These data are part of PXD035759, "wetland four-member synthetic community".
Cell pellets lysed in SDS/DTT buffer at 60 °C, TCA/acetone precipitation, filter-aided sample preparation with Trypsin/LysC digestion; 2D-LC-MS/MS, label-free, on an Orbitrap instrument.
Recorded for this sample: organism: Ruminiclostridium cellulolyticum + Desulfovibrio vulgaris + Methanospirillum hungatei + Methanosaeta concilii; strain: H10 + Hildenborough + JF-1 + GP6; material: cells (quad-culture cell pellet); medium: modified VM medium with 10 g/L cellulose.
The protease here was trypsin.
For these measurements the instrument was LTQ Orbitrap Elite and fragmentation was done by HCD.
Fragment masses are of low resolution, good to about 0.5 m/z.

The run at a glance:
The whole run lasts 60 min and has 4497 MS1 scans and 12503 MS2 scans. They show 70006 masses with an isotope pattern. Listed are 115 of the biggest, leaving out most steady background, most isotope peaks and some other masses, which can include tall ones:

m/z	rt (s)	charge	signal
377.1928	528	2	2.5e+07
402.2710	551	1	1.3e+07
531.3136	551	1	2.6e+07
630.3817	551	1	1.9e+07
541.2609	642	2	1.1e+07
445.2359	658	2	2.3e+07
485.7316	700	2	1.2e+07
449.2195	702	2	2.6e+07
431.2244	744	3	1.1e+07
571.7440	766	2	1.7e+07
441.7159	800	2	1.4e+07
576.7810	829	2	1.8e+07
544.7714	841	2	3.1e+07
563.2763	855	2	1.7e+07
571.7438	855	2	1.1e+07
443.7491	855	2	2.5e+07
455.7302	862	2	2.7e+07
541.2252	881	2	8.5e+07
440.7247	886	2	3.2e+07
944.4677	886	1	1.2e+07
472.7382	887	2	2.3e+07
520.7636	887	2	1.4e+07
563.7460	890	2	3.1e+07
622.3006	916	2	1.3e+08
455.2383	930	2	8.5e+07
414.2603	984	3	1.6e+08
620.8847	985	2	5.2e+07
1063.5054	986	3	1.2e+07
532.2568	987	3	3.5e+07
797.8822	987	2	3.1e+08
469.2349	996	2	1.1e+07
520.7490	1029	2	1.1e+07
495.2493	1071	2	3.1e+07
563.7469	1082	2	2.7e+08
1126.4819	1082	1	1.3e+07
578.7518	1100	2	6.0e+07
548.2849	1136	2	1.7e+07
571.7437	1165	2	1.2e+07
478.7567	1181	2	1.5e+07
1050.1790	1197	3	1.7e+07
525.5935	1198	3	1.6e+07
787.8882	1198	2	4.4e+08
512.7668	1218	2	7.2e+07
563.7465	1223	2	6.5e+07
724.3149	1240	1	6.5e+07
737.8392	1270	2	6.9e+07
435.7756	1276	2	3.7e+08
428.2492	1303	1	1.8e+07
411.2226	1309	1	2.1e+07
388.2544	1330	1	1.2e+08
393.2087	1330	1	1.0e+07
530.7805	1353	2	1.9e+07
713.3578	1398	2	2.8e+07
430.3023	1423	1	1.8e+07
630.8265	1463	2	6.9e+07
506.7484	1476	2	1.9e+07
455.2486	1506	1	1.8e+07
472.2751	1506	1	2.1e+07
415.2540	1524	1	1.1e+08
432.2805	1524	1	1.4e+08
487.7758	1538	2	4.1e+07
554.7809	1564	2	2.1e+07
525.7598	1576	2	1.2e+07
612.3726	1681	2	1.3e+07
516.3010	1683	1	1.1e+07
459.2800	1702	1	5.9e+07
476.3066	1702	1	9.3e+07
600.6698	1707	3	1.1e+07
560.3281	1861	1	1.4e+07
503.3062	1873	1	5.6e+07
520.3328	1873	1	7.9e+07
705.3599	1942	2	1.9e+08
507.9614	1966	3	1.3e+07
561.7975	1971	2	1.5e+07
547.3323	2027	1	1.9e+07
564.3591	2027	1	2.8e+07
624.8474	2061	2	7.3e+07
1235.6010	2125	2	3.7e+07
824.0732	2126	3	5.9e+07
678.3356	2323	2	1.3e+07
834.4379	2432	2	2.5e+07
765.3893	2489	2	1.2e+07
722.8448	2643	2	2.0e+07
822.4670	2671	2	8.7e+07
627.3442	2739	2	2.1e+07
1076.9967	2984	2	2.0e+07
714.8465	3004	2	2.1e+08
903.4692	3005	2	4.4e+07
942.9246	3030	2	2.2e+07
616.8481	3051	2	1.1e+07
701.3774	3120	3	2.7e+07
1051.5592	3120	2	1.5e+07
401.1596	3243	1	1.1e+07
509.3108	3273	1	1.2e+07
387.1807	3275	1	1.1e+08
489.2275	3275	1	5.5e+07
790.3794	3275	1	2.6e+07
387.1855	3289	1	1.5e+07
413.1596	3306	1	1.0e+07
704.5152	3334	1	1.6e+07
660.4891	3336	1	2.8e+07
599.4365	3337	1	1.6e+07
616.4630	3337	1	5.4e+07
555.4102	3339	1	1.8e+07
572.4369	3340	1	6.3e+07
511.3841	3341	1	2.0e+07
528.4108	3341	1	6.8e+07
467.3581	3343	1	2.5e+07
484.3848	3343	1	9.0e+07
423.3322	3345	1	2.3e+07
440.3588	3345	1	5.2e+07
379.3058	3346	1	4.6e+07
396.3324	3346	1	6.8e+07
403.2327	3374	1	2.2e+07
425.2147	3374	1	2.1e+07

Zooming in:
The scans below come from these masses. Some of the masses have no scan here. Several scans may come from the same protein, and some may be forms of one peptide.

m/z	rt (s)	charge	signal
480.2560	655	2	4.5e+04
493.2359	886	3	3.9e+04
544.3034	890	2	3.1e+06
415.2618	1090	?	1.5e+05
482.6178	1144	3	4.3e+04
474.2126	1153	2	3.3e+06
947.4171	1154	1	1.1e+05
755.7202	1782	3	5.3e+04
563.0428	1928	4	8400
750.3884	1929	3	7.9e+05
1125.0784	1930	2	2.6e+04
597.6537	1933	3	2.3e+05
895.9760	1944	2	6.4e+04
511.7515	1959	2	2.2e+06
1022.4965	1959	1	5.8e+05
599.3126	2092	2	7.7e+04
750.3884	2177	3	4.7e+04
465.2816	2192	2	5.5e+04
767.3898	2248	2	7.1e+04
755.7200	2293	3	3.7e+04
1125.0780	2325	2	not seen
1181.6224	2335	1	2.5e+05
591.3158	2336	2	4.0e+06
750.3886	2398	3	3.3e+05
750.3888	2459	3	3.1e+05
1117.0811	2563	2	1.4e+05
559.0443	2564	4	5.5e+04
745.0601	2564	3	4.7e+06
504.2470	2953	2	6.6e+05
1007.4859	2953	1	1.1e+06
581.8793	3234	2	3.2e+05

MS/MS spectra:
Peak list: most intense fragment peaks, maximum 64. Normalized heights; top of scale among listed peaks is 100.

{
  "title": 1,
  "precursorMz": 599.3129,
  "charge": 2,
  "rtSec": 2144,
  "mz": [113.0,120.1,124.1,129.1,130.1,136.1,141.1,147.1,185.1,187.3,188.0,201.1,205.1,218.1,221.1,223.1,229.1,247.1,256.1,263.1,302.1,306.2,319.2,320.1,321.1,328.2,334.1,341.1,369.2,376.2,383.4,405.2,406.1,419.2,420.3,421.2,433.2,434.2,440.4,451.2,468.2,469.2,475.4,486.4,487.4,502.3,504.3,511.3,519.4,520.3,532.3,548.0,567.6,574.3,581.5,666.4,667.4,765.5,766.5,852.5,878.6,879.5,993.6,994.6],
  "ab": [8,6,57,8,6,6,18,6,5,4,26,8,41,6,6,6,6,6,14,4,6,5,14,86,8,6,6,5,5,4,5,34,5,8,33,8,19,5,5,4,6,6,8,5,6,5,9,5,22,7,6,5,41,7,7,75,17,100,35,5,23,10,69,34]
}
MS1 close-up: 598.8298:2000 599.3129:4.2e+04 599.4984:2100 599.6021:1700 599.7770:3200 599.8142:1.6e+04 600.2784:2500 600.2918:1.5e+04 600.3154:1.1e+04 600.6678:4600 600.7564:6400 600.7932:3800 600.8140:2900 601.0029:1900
Best hit: GM[+15.9949]DIVFVTTAK
Conf.: very strong, 99%
From: Large ribosomal subunit protein uL5 (rplE, B8I7Z1)
Fragment assignments: {"765.5": "y7", "320.1": "b3", "666.4": "y6", "993.6": "y9", "205.1": "b2", "766.5": "y7 iso1", "405.2": "a4", "994.6": "y9 iso1", "420.3": "y4", "188.0": "b2-NH3", "878.6": "y8", "519.4": "y5", "433.2": "b4", "667.4": "y6 iso1", "319.2": "y3", "504.3": "a5", "129.1": "y1-H2O", "201.1": "y2-NH3", "421.2": "y4 iso1", "520.3": "y5 iso1", "147.1": "y1", "120.1": "immonium F", "218.1": "y2", "532.3": "b5", "502.3": "y5-NH3", "434.2": "b4 iso1", "383.4": "y7++"}

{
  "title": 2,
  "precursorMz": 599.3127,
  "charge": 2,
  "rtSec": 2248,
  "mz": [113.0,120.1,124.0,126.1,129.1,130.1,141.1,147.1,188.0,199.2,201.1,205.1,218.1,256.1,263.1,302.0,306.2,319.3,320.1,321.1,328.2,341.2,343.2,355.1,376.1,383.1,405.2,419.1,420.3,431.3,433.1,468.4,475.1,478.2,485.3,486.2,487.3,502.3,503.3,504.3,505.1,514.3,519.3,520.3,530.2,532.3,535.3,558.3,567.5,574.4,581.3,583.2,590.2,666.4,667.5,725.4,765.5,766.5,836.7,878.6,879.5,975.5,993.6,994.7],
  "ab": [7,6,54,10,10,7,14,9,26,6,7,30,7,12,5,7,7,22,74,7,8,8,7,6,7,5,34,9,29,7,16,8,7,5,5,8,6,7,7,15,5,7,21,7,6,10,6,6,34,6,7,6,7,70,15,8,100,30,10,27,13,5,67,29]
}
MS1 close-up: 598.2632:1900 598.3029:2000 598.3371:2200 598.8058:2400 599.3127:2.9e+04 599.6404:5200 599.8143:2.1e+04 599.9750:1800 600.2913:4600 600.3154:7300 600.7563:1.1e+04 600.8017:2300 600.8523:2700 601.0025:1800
Same precursor as scan 1, but 2 min later. Shared peaks include scan 1's y2, y3, y4, y5, y6, y7, y8 and y9.
Best hit: GM[+15.9949]DIVFVTTAK
Conf.: very strong, 99%
From: Large ribosomal subunit protein uL5 (rplE, B8I7Z1)
Fragment assignments: {"765.5": "y7", "320.1": "b3", "666.4": "y6", "993.6": "y9", "405.2": "a4", "766.5": "y7 iso1", "205.1": "b2", "994.7": "y9 iso1", "420.3": "y4", "878.6": "y8", "319.3": "y3", "519.3": "y5", "433.1": "b4", "667.5": "y6 iso1", "504.3": "a5", "129.1": "y1-H2O", "532.3": "b5", "147.1": "y1", "201.1": "y2-NH3", "218.1": "y2", "502.3": "y5-NH3", "520.3": "y5 iso1", "514.3": "b5-H2O", "120.1": "immonium F", "975.5": "y9-H2O"}

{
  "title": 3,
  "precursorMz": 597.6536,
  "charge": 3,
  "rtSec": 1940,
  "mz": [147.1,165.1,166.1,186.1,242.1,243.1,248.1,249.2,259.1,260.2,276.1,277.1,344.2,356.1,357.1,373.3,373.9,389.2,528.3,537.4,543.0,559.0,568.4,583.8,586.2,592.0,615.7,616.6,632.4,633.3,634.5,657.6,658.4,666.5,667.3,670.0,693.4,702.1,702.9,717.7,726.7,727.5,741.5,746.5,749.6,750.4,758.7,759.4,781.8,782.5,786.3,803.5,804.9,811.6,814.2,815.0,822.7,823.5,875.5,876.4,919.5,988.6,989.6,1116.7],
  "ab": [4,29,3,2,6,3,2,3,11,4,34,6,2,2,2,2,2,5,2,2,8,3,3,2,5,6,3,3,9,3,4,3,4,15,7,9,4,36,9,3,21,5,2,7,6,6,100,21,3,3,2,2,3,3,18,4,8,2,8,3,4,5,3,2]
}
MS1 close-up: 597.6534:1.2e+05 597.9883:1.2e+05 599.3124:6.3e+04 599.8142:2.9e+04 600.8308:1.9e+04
Best hit: FQLATNQLENPM[+15.9949]KLK
Conf.: very strong, 99%
From: Large ribosomal subunit protein uL29 (rpmC, B8I7Y7)
Fragment assignments: {"758.7": "y13++", "702.1": "y12++", "276.1": "b2", "814.2": "b14-H2O++ or y14-NH3++", "666.5": "y11++", "259.1": "b2-NH3", "632.4": "y5", "543.0": "y14-H2O+++ or y14-NH3+++", "822.7": "y14++", "875.5": "y7", "746.5": "y6", "988.6": "y8", "389.2": "b3", "147.1": "y1", "658.4": "b6-NH3", "876.4": "y7 iso1", "633.3": "y5 iso1", "559.0": "y9++", "989.6": "y8 iso1", "248.1": "a2", "1116.7": "y9", "803.5": "b7"}

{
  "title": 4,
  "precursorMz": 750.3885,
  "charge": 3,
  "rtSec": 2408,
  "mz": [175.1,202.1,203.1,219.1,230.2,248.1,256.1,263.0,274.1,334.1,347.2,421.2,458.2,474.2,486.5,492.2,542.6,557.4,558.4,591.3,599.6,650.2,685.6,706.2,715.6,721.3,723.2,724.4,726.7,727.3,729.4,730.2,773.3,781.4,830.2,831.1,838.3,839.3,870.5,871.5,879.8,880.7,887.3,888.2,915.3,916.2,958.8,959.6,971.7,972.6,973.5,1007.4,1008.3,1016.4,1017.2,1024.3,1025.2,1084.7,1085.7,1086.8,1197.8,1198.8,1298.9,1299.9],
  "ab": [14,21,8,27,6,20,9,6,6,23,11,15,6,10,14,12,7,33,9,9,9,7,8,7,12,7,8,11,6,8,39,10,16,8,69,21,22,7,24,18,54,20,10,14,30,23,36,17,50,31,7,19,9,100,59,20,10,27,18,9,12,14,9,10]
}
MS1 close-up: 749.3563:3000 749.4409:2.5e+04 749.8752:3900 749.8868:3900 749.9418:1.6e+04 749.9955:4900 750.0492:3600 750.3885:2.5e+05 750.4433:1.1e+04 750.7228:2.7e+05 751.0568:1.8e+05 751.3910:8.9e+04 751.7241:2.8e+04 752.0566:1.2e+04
Best hit: AM[+15.9949]DSAVNDMTLITGQKPIVTK
Conf.: very strong, 99%
From: Large ribosomal subunit protein uL5 (rplE, B8I7Z1)
Fragment assignments: {"1016.4": "y19++", "830.2": "y15++", "879.8": "y16++", "971.7": "y9", "958.8": "y18++", "557.4": "y5", "972.6": "y9 iso1", "915.3": "y17++", "219.1": "b2", "1084.7": "y10", "870.5": "y8", "334.1": "b3", "248.1": "y2", "1085.7": "y10 iso1", "773.3": "y14++", "421.2": "b4", "486.5": "y9++", "1197.8": "y11", "715.6": "y13++", "492.2": "b5", "347.2": "y3", "474.2": "b5-H2O", "599.6": "y11++", "558.4": "y5 iso1", "591.3": "b6", "1298.9": "y12", "685.6": "y6", "650.2": "y12++", "230.2": "y2-H2O", "726.7": "y20+++"}

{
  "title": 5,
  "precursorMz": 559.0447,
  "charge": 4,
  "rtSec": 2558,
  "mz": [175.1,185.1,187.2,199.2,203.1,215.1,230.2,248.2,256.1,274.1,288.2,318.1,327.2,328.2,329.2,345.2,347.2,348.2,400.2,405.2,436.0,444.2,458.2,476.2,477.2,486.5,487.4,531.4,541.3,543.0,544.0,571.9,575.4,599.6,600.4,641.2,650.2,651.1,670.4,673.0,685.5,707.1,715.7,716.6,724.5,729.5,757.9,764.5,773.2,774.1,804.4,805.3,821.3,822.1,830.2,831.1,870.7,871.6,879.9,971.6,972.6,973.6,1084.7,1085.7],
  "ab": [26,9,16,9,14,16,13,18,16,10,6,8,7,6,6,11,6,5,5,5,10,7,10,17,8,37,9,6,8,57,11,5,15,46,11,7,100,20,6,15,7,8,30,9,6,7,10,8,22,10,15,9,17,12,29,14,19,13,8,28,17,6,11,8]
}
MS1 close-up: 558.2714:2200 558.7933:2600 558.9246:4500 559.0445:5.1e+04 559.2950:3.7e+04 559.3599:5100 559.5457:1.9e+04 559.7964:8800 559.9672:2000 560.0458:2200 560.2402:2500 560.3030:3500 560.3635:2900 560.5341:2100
Against scan 4, this peptide measures about 15.99 Da lighter. The peaks in common include scan 4's y9, y9++, y10, y11++, y12++, y13++, y14++ and y16++. Shifted by that mass: scan 4's b2 to 203.1, b3 to 318.1, b4 to 405.2, b5 to 476.2.
Best hit: AMDSAVNDMTLITGQKPIVTK
Conf.: very strong, 99%
From: Large ribosomal subunit protein uL5 (rplE, B8I7Z1)
Fragment assignments: {"650.2": "y12++", "543.0": "y10++", "599.6": "y11++", "486.5": "y9++", "715.7": "y13++", "830.2": "y15++ or b16-H2O++", "971.6": "y9", "175.1": "a2", "773.2": "y14++", "870.7": "y8", "248.2": "y2", "972.6": "y9 iso1", "476.2": "b5", "804.4": "b8", "575.4": "b6 or b11++", "203.1": "b2", "230.2": "y2-H2O", "1084.7": "y10", "458.2": "b5-H2O", "436.0": "y8++", "185.1": "b2-H2O", "805.3": "b8 iso1", "318.1": "b3", "1085.7": "y10 iso1", "879.9": "y16++", "685.5": "y6", "288.2": "b6++", "347.2": "y3", "400.2": "y11+++", "405.2": "b4"}

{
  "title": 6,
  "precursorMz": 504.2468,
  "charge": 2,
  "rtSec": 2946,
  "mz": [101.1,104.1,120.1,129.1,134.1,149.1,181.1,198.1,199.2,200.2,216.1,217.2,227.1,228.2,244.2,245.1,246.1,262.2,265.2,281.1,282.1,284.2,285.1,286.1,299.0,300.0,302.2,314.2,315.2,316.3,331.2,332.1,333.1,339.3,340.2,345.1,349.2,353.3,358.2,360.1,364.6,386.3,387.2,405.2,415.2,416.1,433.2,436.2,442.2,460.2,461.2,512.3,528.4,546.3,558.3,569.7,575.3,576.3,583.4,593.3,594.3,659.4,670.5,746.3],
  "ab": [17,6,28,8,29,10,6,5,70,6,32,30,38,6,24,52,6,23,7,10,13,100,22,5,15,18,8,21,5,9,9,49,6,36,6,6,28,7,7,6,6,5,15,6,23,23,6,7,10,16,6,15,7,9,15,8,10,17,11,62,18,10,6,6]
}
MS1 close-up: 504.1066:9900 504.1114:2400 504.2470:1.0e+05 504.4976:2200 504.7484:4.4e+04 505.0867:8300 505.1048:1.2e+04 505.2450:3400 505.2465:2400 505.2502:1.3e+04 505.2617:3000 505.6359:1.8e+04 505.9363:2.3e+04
Best hit: LLGMPFSQN[+0.9840]
Conf.: strong, 95%
From: Large ribosomal subunit protein uL5 (rplE, B8I7Z1)
Fragment assignments: {"284.2": "b3", "199.2": "a2", "593.3": "y5", "245.1": "y2-NH3", "332.1": "y3-NH3", "227.1": "b2", "134.1": "y1", "120.1": "immonium F", "349.2": "y3", "244.2": "y2-H2O", "262.2": "y2", "415.2": "b4", "594.3": "y5 iso1", "576.3": "y5-NH3", "387.2": "a4", "512.3": "b5", "575.3": "y5-H2O", "659.4": "b6", "331.2": "y3-H2O", "746.3": "b7", "104.1": "immonium M"}

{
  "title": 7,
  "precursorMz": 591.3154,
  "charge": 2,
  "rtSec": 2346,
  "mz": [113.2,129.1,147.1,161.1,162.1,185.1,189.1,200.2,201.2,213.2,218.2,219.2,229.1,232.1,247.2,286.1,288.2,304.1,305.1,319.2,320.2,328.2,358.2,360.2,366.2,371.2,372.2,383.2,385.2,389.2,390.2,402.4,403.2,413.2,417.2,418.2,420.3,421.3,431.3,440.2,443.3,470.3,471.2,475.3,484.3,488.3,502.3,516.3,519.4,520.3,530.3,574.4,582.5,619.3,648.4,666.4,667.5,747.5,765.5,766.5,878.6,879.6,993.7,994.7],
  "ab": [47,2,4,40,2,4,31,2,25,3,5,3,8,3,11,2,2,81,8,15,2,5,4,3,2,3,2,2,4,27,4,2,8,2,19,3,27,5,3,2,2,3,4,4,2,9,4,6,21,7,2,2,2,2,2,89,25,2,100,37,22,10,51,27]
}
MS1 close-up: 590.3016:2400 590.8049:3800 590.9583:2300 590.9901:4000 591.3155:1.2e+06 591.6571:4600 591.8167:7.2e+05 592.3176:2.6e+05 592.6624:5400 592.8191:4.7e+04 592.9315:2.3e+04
Relative to scan 2, the neutral mass is about 15.99 Da lighter. The peaks in common include that scan's y2, y3, y4, y5, y6, y7, y8 and y9. Shifted by that mass: scan 2's b2 to 189.1, b3 to 304.1, b4 to 417.2, b5 to 516.3.
Best hit: GMDIVFVTTAK
Conf.: very strong, 99%
From: Large ribosomal subunit protein uL5 (rplE, B8I7Z1)
Fragment assignments: {"765.5": "y7", "666.4": "y6", "304.1": "b3", "993.7": "y9", "161.1": "a2", "766.5": "y7 iso1", "189.1": "b2", "389.2": "a4", "994.7": "y9 iso1", "420.3": "y4", "667.5": "y6 iso1", "201.2": "y2-NH3", "878.6": "y8", "519.4": "y5", "417.2": "b4", "319.2": "y3", "879.6": "y8 iso1", "488.3": "a5 or y9-H2O++", "403.2": "y4-NH3", "520.3": "y5 iso1", "516.3": "b5", "218.2": "y2", "421.3": "y4 iso1", "147.1": "y1", "502.3": "y5-NH3", "418.2": "b4 iso1", "129.1": "y1-H2O", "402.4": "y4-H2O", "286.1": "b3-H2O", "747.5": "y7-H2O", "648.4": "y6-H2O", "582.5": "parent-H2O++", "383.2": "y7++", "200.2": "y2-H2O"}

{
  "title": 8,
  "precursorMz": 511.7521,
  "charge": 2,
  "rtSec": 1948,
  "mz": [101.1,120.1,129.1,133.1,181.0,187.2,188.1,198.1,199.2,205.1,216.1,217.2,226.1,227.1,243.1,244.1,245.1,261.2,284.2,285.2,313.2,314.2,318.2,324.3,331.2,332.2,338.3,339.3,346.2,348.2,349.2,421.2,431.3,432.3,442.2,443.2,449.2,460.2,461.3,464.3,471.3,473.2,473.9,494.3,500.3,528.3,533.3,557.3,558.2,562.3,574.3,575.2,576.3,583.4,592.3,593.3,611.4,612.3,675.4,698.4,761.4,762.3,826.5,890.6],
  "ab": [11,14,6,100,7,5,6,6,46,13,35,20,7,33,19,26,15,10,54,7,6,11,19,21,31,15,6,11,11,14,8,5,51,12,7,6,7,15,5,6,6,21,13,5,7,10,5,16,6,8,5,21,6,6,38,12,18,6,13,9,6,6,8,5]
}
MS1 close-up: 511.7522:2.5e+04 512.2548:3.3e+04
Best hit: LLGM[+15.9949]PFSQN
Conf.: very strong, 99%
From: Large ribosomal subunit protein uL5 (rplE, B8I7Z1)
Fragment assignments: {"133.1": "y1", "284.2": "b3", "431.3": "b4", "199.2": "a2", "592.3": "y5", "227.1": "b2", "331.2": "y3-NH3", "244.1": "y2-NH3", "575.2": "y5-NH3", "243.1": "y2-H2O", "120.1": "immonium F", "348.2": "y3", "675.4": "b6", "432.3": "b4 iso1", "593.3": "y5 iso1", "261.2": "y2", "528.3": "b5", "500.3": "a5", "576.3": "y5-NH3 iso1", "574.3": "y5-H2O", "890.6": "b8"}

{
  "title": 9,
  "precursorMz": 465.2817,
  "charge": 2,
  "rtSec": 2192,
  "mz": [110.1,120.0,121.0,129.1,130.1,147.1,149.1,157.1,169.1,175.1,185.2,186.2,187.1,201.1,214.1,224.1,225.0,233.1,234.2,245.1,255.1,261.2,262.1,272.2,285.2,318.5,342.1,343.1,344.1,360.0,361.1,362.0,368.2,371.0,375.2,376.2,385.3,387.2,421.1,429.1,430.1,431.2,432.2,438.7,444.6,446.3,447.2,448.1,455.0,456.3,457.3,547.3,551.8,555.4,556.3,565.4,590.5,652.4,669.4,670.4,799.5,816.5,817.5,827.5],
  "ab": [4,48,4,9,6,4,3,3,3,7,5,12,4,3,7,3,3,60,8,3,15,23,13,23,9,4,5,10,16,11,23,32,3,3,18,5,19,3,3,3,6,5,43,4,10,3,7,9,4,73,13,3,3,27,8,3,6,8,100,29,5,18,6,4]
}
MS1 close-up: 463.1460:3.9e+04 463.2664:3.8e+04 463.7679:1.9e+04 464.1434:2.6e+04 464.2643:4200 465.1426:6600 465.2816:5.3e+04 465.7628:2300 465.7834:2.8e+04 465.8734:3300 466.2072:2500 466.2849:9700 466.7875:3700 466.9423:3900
Best hit: LFNVAIPR
Conf.: very strong, 99%
From: Large ribosomal subunit protein uL5 (rplE, B8I7Z1)
Fragment assignments: {"669.4": "y6", "233.1": "a2", "120.0": "immonium F", "670.4": "y6 iso1", "555.4": "y5", "272.2": "y2", "261.2": "b2", "385.3": "y3", "375.2": "b3", "816.5": "y7", "255.1": "y2-NH3", "652.4": "y6-NH3", "556.3": "y5 iso1", "175.1": "y1", "817.5": "y7 iso1", "799.5": "y7-NH3", "376.2": "b3 iso1", "157.1": "y1-H2O", "446.3": "a4", "368.2": "y3-NH3"}

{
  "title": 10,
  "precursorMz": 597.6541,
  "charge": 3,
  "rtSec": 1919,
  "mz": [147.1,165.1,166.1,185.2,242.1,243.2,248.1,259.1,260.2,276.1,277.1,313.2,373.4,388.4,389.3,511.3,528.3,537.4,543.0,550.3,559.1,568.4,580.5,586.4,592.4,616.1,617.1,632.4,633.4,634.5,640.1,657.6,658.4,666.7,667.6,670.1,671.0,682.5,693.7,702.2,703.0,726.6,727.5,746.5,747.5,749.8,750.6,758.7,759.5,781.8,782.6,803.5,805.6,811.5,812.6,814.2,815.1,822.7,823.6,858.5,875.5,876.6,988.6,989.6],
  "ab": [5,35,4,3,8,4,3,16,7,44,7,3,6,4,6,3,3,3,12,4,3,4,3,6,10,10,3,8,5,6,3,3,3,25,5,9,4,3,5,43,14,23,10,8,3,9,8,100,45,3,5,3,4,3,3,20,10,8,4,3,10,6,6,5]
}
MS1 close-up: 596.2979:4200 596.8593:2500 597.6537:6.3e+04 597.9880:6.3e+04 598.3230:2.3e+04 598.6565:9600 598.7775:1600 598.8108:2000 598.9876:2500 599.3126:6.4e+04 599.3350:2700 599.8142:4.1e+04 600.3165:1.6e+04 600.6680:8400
Same precursor as scan 3 and at about the same time. Recurring here: that scan's y1, y5, y6, y7, y8, y11++, y12++ and y13++.
Best hit: FQLATNQLENPM[+15.9949]KLK
Conf.: very strong, 99%
From: Large ribosomal subunit protein uL29 (rpmC, B8I7Y7)
Fragment assignments: {"758.7": "y13++", "276.1": "b2", "702.2": "y12++", "666.7": "y11++", "814.2": "b14-H2O++ or y14-NH3++", "259.1": "b2-NH3", "543.0": "y14-H2O+++ or y14-NH3+++", "616.1": "y10++", "875.5": "y7", "632.4": "y5", "746.5": "y6", "876.6": "y7 iso1", "389.3": "b3", "988.6": "y8", "147.1": "y1", "388.4": "y3", "747.5": "y6 iso1", "803.5": "b7", "248.1": "a2", "580.5": "b10++"}

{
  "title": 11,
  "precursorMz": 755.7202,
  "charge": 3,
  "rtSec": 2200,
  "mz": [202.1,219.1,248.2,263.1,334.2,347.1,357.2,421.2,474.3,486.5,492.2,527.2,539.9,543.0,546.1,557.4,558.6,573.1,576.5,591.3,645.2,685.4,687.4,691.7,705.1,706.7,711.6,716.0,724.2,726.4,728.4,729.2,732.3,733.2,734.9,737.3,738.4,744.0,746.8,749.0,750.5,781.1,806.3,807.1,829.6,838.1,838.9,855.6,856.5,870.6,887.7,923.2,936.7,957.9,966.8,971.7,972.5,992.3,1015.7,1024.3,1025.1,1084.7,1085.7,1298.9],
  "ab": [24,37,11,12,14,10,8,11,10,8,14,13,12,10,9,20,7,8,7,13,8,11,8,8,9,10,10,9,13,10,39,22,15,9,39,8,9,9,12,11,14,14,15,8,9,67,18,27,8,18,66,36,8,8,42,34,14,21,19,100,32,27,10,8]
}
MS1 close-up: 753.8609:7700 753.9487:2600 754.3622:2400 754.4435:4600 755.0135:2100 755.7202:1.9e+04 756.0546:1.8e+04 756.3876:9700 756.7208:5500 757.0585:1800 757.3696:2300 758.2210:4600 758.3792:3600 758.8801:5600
Against scan 4, the neutral mass is about 16.00 Da heavier. Recurring here: scan 4's y2, y5, y6, y8, y9, y9++, y10 and y12. Moved by the same mass, divided by the ion's charge: scan 4's y14++ to 781.1, y15++ to 838.1, y16++ to 887.7, y17++ to 923.2, y18++ to 966.8.
Best hit: AM[+15.9949]DSAVNDM[+15.9949]TLITGQKPIVTK
Conf.: very strong, 99%
From: Large ribosomal subunit protein uL5 (rplE, B8I7Z1)
Fragment assignments: {"1024.3": "y19++", "838.1": "y15++", "887.7": "y16++", "966.8": "y18++", "219.1": "b2", "923.2": "y17++", "971.7": "y9", "1084.7": "y10", "557.4": "y5", "870.6": "y8", "732.3": "y20+++", "972.5": "y9 iso1", "334.2": "b3", "492.2": "b5", "781.1": "y14++", "591.3": "b6 or b11++", "421.2": "b4", "248.2": "y2", "685.4": "y6", "1085.7": "y10 iso1", "474.3": "b5-H2O", "543.0": "y10++", "1298.9": "y12", "486.5": "y9++", "687.4": "b7-H2O", "558.6": "y5 iso1"}

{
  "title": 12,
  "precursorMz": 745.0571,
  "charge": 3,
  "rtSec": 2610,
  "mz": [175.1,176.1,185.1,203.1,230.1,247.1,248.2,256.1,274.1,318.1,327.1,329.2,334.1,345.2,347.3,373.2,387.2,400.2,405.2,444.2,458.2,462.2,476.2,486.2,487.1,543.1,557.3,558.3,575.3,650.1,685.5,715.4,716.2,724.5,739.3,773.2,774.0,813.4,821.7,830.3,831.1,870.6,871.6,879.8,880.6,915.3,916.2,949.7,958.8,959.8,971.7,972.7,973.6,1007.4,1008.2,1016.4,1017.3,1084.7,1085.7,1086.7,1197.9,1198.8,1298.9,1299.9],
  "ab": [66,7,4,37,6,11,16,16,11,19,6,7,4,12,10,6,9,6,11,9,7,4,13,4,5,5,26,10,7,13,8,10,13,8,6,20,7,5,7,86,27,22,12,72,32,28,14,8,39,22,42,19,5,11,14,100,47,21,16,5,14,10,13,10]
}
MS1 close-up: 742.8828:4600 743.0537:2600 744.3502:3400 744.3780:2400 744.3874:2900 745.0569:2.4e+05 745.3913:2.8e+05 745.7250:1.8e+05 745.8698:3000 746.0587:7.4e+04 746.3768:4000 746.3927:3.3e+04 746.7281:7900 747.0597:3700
Same neutral mass as scan 5, at another charge. The peaks in common include scan 5's y9, y10, y10++, y11+++, y12++, y13++, y14++ and y16++.
Best hit: AMDSAVNDMTLITGQKPIVTK
Conf.: very strong, 99%
From: Large ribosomal subunit protein uL5 (rplE, B8I7Z1)
Fragment assignments: {"1016.4": "y19++", "830.3": "y15++", "879.8": "y16++", "175.1": "a2", "971.7": "y9", "958.8": "y18++", "203.1": "b2", "915.3": "y17++", "557.3": "y5 or b6-H2O", "870.6": "y8", "1084.7": "y10", "773.2": "y14++", "972.7": "y9 iso1", "318.1": "b3", "248.2": "y2", "1085.7": "y10 iso1", "1197.9": "y11", "650.1": "y12++", "476.2": "b5", "1298.9": "y12", "345.2": "b7++", "871.6": "y8 iso1", "405.2": "b4", "1299.9": "y12 iso1", "715.4": "y13++", "347.3": "y3", "1198.8": "y11 iso1", "387.2": "b4-H2O", "685.5": "y6", "949.7": "y18-H2O++", "458.2": "b5-H2O", "575.3": "b6", "329.2": "y3-H2O", "230.1": "y2-H2O", "739.3": "parent-H2O+++", "400.2": "y11+++", "543.1": "y10++", "813.4": "y7", "185.1": "b2-H2O"}

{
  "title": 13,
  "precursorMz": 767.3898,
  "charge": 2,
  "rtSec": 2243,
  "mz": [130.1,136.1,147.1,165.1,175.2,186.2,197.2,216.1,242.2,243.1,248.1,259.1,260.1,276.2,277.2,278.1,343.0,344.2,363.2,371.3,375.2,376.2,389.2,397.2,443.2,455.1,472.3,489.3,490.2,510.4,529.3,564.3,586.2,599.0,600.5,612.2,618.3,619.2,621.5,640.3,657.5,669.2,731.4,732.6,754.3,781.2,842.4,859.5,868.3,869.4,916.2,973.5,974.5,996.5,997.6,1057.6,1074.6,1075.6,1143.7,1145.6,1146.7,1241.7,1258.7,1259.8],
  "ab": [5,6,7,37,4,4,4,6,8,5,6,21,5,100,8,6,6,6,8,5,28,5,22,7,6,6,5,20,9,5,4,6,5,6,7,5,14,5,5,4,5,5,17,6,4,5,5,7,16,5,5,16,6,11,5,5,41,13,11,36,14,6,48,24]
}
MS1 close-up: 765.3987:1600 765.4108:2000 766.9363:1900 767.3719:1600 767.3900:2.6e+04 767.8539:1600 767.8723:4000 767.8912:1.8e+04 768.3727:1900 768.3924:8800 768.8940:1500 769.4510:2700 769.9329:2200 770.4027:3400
Compared with scan 3, this peptide measures about 257.17 Da lighter. The peaks in common include scan 3's b2, b3 and y1. Moved by the same mass: that scan's y5 to 375.2 (y3 here), y6 to 489.3 (y4 here), y7 to 618.3 (y5 here), y8 to 731.4 (y6 here), y9 to 859.5 (y7 here).
Best hit: FQLATNQLENPMK
Conf.: very strong, 99%
From: Large ribosomal subunit protein uL29 (rpmC, B8I7Y7)
Fragment assignments: {"276.2": "b2", "1258.7": "y11", "1074.6": "y9", "1145.6": "y10", "375.2": "y3", "1259.8": "y11 iso1", "389.2": "b3", "259.1": "b2-NH3", "489.3": "y4", "731.4": "y6", "973.5": "y8", "1146.7": "y10 iso1", "618.3": "y5", "1075.6": "y9 iso1", "859.5": "y7", "147.1": "y1", "248.1": "a2", "1241.7": "y11-NH3", "443.2": "b4-NH3", "732.6": "y6 iso1", "974.5": "y8 iso1", "657.5": "b6-H2O", "1057.6": "y9-NH3", "472.3": "y4-NH3", "371.3": "b3-H2O", "376.2": "y3 iso1", "842.4": "y7-NH3", "619.2": "y5 iso1", "130.1": "y1-NH3"}

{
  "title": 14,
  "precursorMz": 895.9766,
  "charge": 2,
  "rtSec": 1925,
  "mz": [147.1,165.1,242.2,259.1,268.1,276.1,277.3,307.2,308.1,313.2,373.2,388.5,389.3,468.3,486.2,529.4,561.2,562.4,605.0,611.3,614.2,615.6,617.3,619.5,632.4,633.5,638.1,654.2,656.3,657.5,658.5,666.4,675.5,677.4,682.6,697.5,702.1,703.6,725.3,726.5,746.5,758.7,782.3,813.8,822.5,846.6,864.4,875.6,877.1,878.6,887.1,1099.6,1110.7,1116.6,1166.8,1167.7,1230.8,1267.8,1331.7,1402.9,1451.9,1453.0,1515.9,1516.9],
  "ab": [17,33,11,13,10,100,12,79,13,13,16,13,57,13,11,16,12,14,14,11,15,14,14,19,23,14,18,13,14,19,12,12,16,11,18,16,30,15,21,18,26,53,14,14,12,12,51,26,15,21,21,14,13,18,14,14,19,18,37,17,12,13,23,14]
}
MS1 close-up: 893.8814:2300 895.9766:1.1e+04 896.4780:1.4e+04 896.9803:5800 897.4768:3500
The same neutral mass as scan 3, in a different charge state and at about the same time. Recurring here: scan 3's y5, y6, y7, y9, y11++, y12++, y13++ and y14++.
Best hit: FQLATNQLENPM[+15.9949]KLK
Conf.: very strong, 99%
From: Large ribosomal subunit protein uL29 (rpmC, B8I7Y7)
Fragment assignments: {"276.1": "b2", "389.3": "b3", "758.7": "y13++", "1331.7": "y11", "702.1": "y12++", "875.6": "y7", "746.5": "y6", "1515.9": "y13", "632.4": "y5", "887.1": "parent-H2O++", "657.5": "b6-H2O", "1230.8": "y10", "1116.6": "y9", "1402.9": "y12", "147.1": "y1", "675.5": "b6", "1516.9": "y13 iso1", "1099.6": "y9-NH3", "259.1": "b2-NH3", "388.5": "y3", "822.5": "y14++", "561.2": "b5", "666.4": "y11++", "242.2": "y2-H2O"}

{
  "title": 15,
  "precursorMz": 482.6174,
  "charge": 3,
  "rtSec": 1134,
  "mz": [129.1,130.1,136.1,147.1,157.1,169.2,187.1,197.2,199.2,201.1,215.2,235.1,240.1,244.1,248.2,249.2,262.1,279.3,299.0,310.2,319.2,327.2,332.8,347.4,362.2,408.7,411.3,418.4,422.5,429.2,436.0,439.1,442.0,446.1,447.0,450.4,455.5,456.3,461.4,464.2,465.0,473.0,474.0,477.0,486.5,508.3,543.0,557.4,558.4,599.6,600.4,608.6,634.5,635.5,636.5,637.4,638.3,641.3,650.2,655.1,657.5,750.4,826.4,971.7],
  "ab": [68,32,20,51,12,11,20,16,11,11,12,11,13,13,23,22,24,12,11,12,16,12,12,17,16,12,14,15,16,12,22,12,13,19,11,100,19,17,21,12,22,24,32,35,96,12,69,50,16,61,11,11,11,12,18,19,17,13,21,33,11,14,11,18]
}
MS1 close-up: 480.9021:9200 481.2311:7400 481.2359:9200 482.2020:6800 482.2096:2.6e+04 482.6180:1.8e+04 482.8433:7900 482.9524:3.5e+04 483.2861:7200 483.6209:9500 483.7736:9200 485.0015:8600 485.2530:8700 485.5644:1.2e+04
Against scan 4, the neutral mass is about 803.31 Da lighter. Shared peaks include scan 4's y2, y3, y5, y9, y9++, y11++ and y12++.
Best hit: M[+15.9949]TLITGQKPIVTK
Conf.: very strong, 99%
From: Large ribosomal subunit protein uL5 (rplE, B8I7Z1)
Fragment assignments: {"486.5": "y9++", "543.0": "y10++", "129.1": "y1-H2O", "599.6": "y11++", "147.1": "y1", "557.4": "y5", "477.0": "parent-H2O+++", "248.2": "y2", "436.0": "y8++", "650.2": "y12++", "971.7": "y9", "347.4": "y3", "558.4": "y5 iso1", "362.2": "b3"}

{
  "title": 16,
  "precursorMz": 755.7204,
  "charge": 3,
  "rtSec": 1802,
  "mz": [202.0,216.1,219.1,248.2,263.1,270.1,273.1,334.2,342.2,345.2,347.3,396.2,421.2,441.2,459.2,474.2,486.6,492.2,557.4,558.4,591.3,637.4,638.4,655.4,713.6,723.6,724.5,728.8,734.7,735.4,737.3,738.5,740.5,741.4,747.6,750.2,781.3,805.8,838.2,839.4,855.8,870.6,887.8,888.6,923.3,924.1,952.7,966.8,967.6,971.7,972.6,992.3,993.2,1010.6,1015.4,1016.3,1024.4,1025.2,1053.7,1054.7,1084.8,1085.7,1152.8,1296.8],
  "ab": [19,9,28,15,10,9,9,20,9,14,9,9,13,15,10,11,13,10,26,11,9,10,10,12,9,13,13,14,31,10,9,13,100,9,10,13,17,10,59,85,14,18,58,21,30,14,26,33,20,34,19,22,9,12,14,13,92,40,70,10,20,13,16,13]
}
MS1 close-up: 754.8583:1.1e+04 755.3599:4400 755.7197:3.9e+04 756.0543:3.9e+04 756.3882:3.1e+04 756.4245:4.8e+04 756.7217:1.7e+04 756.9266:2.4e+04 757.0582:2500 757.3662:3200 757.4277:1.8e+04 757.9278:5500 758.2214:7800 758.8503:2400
The same precursor as scan 11, but 7 min earlier. Shared peaks include scan 11's y9++, y10, y14++, y15++, y16++, y17++, y18++ and y19++.
Best hit: AM[+15.9949]DSAVNDM[+15.9949]TLITGQKPIVTK
Conf.: very strong, 99%
From: Large ribosomal subunit protein uL5 (rplE, B8I7Z1)
Fragment assignments: {"1024.4": "y19++", "838.2": "y15++", "887.8": "y16++", "971.7": "y9", "966.8": "y18++", "923.3": "y17++", "219.1": "b2", "557.4": "y5", "334.2": "b3", "1084.8": "y10", "972.6": "y9 iso1", "870.6": "y8", "781.3": "y14++", "248.2": "y2", "486.6": "y9++", "421.2": "b4", "723.6": "y13++", "1085.7": "y10 iso1", "558.4": "y5 iso1", "474.2": "b5-H2O", "492.2": "b5", "591.3": "b6 or b11++", "347.3": "y3"}

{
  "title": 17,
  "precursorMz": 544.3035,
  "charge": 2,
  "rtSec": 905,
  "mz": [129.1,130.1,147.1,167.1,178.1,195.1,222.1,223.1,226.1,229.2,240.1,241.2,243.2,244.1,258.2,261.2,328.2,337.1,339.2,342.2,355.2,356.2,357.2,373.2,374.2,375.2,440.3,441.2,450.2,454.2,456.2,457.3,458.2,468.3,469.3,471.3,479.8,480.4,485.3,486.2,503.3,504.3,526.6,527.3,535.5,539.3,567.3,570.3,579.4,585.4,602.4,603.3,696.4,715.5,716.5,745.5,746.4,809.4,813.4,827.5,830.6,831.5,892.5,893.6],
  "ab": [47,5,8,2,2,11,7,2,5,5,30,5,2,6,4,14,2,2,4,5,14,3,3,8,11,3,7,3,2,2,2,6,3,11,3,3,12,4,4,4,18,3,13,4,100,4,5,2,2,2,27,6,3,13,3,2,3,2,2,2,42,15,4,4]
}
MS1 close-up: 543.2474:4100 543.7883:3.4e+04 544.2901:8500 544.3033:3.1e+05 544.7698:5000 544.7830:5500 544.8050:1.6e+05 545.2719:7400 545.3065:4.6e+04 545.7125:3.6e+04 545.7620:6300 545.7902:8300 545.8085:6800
Best hit: EKDIVELNK
Conf.: very strong, 99%
From: Large ribosomal subunit protein uL29 (rpmC, B8I7Y7)
Fragment assignments: {"535.5": "parent-H2O++", "129.1": "y1-H2O", "830.6": "y7", "240.1": "b2-H2O", "602.4": "y5", "503.3": "y4", "831.5": "y7 iso1", "355.2": "b3-H2O", "261.2": "y2", "715.5": "y6", "479.8": "y8++", "374.2": "y3", "468.3": "b4-H2O", "147.1": "y1", "373.2": "b3", "603.3": "y5 iso1", "244.1": "y2-NH3", "567.3": "b5-H2O", "258.2": "b2", "485.3": "y4-H2O", "504.3": "y4 iso1", "357.2": "y3-NH3", "716.5": "y6 iso1", "696.4": "b6-H2O", "375.2": "y3 iso1", "809.4": "b7-H2O", "813.4": "y7-NH3", "827.5": "b7"}

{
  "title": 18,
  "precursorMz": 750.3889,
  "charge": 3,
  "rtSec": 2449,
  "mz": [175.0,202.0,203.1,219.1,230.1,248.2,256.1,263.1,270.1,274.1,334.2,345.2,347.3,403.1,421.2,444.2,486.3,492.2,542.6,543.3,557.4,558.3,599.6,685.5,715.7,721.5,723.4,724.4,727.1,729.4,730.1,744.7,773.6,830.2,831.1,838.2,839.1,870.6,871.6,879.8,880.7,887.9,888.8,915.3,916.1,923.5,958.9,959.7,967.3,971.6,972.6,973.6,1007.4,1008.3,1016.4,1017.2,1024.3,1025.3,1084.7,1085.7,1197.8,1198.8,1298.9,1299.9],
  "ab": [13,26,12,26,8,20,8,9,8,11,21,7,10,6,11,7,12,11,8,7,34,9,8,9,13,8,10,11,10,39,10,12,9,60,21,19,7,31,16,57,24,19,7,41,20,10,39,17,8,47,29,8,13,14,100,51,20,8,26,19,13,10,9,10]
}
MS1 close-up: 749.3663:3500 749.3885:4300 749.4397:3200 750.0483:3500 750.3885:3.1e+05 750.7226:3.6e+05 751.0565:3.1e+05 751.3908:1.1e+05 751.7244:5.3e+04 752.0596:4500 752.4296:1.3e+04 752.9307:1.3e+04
Same precursor as scan 4. Shared peaks include that scan's y12, y13++, y15++, y16++, y17++, y18++, y19++ and y20+++.
Best hit: AM[+15.9949]DSAVNDMTLITGQKPIVTK
Conf.: very strong, 99%
From: Large ribosomal subunit protein uL5 (rplE, B8I7Z1)
Fragment assignments: {"1016.4": "y19++", "830.2": "y15++", "879.8": "y16++", "971.6": "y9", "915.3": "y17++", "958.9": "y18++", "557.4": "y5", "870.6": "y8", "972.6": "y9 iso1", "219.1": "b2", "1084.7": "y10", "334.2": "b3", "248.2": "y2", "1085.7": "y10 iso1", "871.6": "y8 iso1", "1197.8": "y11", "715.7": "y13++", "486.3": "y9++", "744.7": "parent-H2O+++", "421.2": "b4", "492.2": "b5", "347.3": "y3", "727.1": "y20+++", "1198.8": "y11 iso1", "1298.9": "y12", "558.3": "y5 iso1", "685.5": "y6", "599.6": "y11++", "543.3": "y10++", "403.1": "b4-H2O"}

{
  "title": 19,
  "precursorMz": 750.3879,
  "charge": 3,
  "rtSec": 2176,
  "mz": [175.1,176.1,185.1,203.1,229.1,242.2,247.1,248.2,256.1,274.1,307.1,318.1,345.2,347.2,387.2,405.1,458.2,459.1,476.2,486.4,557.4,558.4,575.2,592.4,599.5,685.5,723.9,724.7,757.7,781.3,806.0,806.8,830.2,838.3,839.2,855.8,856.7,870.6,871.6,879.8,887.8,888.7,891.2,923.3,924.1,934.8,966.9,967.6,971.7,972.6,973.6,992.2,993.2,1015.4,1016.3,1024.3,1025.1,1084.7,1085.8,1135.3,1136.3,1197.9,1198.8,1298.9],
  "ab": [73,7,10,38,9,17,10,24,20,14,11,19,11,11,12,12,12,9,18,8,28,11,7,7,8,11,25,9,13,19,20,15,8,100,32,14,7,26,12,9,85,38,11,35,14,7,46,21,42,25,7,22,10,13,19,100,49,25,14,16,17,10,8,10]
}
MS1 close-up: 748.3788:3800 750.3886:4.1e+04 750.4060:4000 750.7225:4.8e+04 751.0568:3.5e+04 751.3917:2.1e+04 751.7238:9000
The same precursor as scan 4, but 4 min earlier. A modification may sit on another residue here, which would move the fragments between the two sites. Shared peaks include scan 4's y6, y8, y9, y9++, y10, y11, y11++ and y12.
Best hit: AMDSAVNDM[+15.9949]TLITGQKPIVTK
Conf.: very strong, 99%
From: Large ribosomal subunit protein uL5 (rplE, B8I7Z1)
Fragment assignments: {"1024.3": "y19++", "838.3": "y15++", "887.8": "y16++", "175.1": "a2", "966.9": "y18++", "971.7": "y9", "203.1": "b2", "923.3": "y17++", "557.4": "y5", "870.6": "y8", "723.9": "y13++", "972.6": "y9 iso1", "1084.7": "y10", "248.2": "y2", "781.3": "y14++", "318.1": "b3", "476.2": "b5", "1085.8": "y10 iso1", "871.6": "y8 iso1", "458.2": "b5-H2O", "405.1": "b4", "387.2": "b4-H2O", "685.5": "y6", "558.4": "y5 iso1", "347.2": "y3", "1298.9": "y12", "1197.9": "y11", "185.1": "b2-H2O", "1198.8": "y11 iso1", "599.5": "y11++", "486.4": "y9++", "575.2": "b6", "592.4": "y16+++"}

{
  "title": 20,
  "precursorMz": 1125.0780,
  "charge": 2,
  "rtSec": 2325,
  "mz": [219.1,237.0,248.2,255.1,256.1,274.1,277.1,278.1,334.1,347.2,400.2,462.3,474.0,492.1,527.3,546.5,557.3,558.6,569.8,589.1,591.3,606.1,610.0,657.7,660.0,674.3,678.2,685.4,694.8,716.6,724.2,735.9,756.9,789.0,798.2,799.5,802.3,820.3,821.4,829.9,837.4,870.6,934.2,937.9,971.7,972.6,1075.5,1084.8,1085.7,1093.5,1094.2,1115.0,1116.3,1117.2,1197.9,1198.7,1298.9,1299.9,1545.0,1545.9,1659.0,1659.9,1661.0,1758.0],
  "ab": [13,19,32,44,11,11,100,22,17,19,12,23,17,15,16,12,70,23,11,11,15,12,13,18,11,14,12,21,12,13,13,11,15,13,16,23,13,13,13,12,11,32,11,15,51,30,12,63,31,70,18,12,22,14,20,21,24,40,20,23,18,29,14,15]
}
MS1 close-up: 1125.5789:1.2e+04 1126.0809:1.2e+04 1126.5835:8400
The same neutral mass as scan 19, at another charge, but 2 min later. A modification may sit on another residue here, which would move the fragments between the two sites. Shared peaks include scan 19's y3, y5, y6, y8, y9, y10, y11 and y12.
Best hit: AM[+15.9949]DSAVNDMTLITGQKPIVTK
Conf.: very strong, 99%
From: Large ribosomal subunit protein uL5 (rplE, B8I7Z1)
Fragment assignments: {"557.3": "y5", "1084.8": "y10", "971.7": "y9", "870.6": "y8", "248.2": "y2", "1085.7": "y10 iso1", "972.6": "y9 iso1", "1298.9": "y12", "1545.9": "y14 iso1", "1116.3": "parent-H2O++", "685.4": "y6", "1197.9": "y11", "1545.0": "y14", "347.2": "y3", "1659.0": "y15", "334.1": "b3", "591.3": "b6", "492.1": "b5", "1758.0": "y16", "802.3": "b8-H2O", "820.3": "b8", "219.1": "b2"}

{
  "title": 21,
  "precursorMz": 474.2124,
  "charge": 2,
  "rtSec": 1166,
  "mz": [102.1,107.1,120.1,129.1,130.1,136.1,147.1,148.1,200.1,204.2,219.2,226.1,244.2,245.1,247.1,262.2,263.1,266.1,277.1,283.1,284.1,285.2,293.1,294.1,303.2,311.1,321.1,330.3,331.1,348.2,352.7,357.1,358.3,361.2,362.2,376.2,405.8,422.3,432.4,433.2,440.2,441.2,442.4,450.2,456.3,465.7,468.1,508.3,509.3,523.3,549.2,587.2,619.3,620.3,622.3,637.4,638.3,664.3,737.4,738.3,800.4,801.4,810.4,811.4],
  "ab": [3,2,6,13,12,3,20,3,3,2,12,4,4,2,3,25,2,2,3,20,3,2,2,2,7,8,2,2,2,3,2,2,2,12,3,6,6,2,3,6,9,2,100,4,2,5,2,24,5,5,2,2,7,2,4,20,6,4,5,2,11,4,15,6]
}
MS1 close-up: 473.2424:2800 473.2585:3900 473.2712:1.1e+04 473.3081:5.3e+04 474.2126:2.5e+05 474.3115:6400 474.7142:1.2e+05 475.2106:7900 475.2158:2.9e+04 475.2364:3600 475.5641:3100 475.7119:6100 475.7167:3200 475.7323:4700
Best hit: M[+15.9949]YEFVDK
Conf.: very strong, 99%
From: Large ribosomal subunit protein uL5 (rplE, B8I7Z1)
Fragment assignments: {"262.2": "y2", "508.3": "y4", "147.1": "y1", "637.4": "y5", "283.1": "a2", "129.1": "y1-H2O", "361.2": "y3", "800.4": "y6", "440.2": "b3", "311.1": "b2", "619.3": "y5-H2O", "638.3": "y5 iso1", "509.3": "y4 iso1", "244.2": "y2-H2O", "136.1": "immonium Y", "362.2": "y3 iso1", "441.2": "b3 iso1", "293.1": "b2-H2O", "422.3": "b3-H2O"}

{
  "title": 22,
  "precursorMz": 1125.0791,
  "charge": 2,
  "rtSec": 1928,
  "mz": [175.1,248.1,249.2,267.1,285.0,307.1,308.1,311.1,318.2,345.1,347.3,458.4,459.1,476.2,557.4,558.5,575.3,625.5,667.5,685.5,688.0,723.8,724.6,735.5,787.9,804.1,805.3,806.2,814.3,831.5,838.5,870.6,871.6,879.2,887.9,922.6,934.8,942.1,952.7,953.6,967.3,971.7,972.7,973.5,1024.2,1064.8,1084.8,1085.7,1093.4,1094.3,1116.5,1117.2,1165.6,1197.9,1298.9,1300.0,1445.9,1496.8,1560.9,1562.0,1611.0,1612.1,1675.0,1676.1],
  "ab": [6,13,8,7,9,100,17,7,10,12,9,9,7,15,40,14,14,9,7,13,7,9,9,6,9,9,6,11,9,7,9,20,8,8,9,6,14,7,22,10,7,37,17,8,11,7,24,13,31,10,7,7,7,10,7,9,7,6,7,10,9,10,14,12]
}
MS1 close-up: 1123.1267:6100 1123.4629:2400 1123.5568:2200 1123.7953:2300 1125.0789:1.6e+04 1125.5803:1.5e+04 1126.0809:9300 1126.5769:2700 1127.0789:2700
Same neutral mass as scan 4, in a different charge state, but 8 min earlier. A modification may sit on another residue here, which would move the fragments between the two sites. The peaks in common include scan 4's y3, y5, y6, y8, y9, y10, y11 and y12.
Best hit: AMDSAVNDM[+15.9949]TLITGQKPIVTK
Conf.: very strong, 99%
From: Large ribosomal subunit protein uL5 (rplE, B8I7Z1)
Fragment assignments: {"557.4": "y5", "971.7": "y9", "1084.8": "y10", "870.6": "y8", "972.7": "y9 iso1", "476.2": "b5", "575.3": "b6", "1675.0": "y15", "558.5": "y5 iso1", "248.1": "y2", "1085.7": "y10 iso1", "685.5": "y6", "1676.1": "y15 iso1", "1024.2": "y19++", "318.2": "b3", "1197.9": "y11", "347.3": "y3", "723.8": "y13++", "871.6": "y8 iso1", "1165.6": "b11", "1298.9": "y12", "459.1": "b5-NH3", "1445.9": "y13", "1560.9": "y14", "667.5": "y6-H2O", "175.1": "a2"}

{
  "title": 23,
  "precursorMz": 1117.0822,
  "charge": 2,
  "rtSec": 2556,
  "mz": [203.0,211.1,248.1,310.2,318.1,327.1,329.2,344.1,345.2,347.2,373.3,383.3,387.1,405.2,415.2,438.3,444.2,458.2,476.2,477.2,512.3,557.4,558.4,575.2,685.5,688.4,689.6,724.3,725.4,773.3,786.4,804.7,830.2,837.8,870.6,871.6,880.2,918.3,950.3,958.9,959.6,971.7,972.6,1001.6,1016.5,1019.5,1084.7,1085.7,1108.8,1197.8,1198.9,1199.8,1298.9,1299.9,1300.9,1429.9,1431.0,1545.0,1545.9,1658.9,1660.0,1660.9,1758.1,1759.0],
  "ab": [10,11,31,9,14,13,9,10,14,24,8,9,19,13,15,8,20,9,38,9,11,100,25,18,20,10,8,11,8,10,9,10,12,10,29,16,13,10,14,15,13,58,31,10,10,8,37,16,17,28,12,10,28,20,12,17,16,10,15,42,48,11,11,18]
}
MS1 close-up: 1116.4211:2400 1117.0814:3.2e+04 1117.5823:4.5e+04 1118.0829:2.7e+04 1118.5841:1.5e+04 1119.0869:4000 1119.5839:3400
The same neutral mass as scan 5, in a different charge state and at about the same time. Recurring here: scan 5's b5, y2, y3, y6, y8, y9, y10 and y14++.
Best hit: AMDSAVNDMTLITGQKPIVTK
Conf.: very strong, 99%
From: Large ribosomal subunit protein uL5 (rplE, B8I7Z1)
Fragment assignments: {"557.4": "y5", "971.7": "y9", "1660.0": "y15 iso1", "1658.9": "y15", "476.2": "b5", "1084.7": "y10", "972.6": "y9 iso1", "248.1": "y2", "870.6": "y8", "1197.8": "y11", "1298.9": "y12", "558.4": "y5 iso1", "347.2": "y3", "1299.9": "y12 iso1", "685.5": "y6", "387.1": "b4-H2O", "575.2": "b6", "1429.9": "y13", "871.6": "y8 iso1", "1431.0": "y13 iso1", "1085.7": "y10 iso1", "958.9": "y18++", "318.1": "b3", "405.2": "b4", "1198.9": "y11 iso1", "1758.1": "y16", "203.0": "b2", "918.3": "b9-NH3", "773.3": "y14++", "1545.0": "y14", "786.4": "b8-H2O", "458.2": "b5-H2O", "477.2": "b5 iso1", "329.2": "y3-H2O", "1019.5": "b10-NH3"}

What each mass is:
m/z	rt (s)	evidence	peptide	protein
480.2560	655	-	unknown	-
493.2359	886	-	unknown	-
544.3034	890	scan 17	EKDIVELNK	rpmC
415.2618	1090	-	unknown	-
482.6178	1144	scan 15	M[+15.9949]TLITGQKPIVTK	rplE
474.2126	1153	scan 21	M[+15.9949]YEFVDK	rplE
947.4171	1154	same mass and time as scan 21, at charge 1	M[+15.9949]YEFVDK	rplE
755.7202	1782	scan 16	AM[+15.9949]DSAVNDM[+15.9949]TLITGQKPIVTK	rplE
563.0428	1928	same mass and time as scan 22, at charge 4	AMDSAVNDM[+15.9949]TLITGQKPIVTK	rplE
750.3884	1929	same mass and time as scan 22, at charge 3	AMDSAVNDM[+15.9949]TLITGQKPIVTK	rplE
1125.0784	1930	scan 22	AMDSAVNDM[+15.9949]TLITGQKPIVTK	rplE
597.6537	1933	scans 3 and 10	FQLATNQLENPM[+15.9949]KLK	rpmC
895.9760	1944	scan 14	FQLATNQLENPM[+15.9949]KLK	rpmC
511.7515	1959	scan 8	LLGM[+15.9949]PFSQN	rplE
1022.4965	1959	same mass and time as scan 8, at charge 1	LLGM[+15.9949]PFSQN	rplE
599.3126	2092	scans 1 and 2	GM[+15.9949]DIVFVTTAK	rplE
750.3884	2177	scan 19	AMDSAVNDM[+15.9949]TLITGQKPIVTK	rplE
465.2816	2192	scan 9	LFNVAIPR	rplE
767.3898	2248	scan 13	FQLATNQLENPMK	rpmC
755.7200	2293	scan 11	AM[+15.9949]DSAVNDM[+15.9949]TLITGQKPIVTK	rplE
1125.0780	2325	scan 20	AM[+15.9949]DSAVNDMTLITGQKPIVTK	rplE
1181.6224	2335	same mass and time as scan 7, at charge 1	GMDIVFVTTAK	rplE
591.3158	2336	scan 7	GMDIVFVTTAK	rplE
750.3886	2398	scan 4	AM[+15.9949]DSAVNDMTLITGQKPIVTK	rplE
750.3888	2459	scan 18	AM[+15.9949]DSAVNDMTLITGQKPIVTK	rplE
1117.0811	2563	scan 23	AMDSAVNDMTLITGQKPIVTK	rplE
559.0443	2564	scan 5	AMDSAVNDMTLITGQKPIVTK	rplE
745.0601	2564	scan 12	AMDSAVNDMTLITGQKPIVTK	rplE
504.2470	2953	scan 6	LLGMPFSQN[+0.9840]	rplE
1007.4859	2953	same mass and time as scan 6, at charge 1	LLGMPFSQN[+0.9840]	rplE
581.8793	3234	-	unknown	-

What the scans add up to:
- Scans 1, 2, 4, 5, 6, 7, 8, 9, 11, 12, 15, 16, 18, 19, 20, 21, 22 and 23: 6 peptides of Large ribosomal subunit protein uL5 (rplE, B8I7Z1). These scans cover residues 49-69, 96-110, 151-161 and 172-180 of its 180 residues.
- Scans 3, 10, 13, 14 and 17: 3 peptides of Large ribosomal subunit protein uL29 (rpmC, B8I7Y7). These scans cover residues 8-16 and 30-44 of its 67 residues.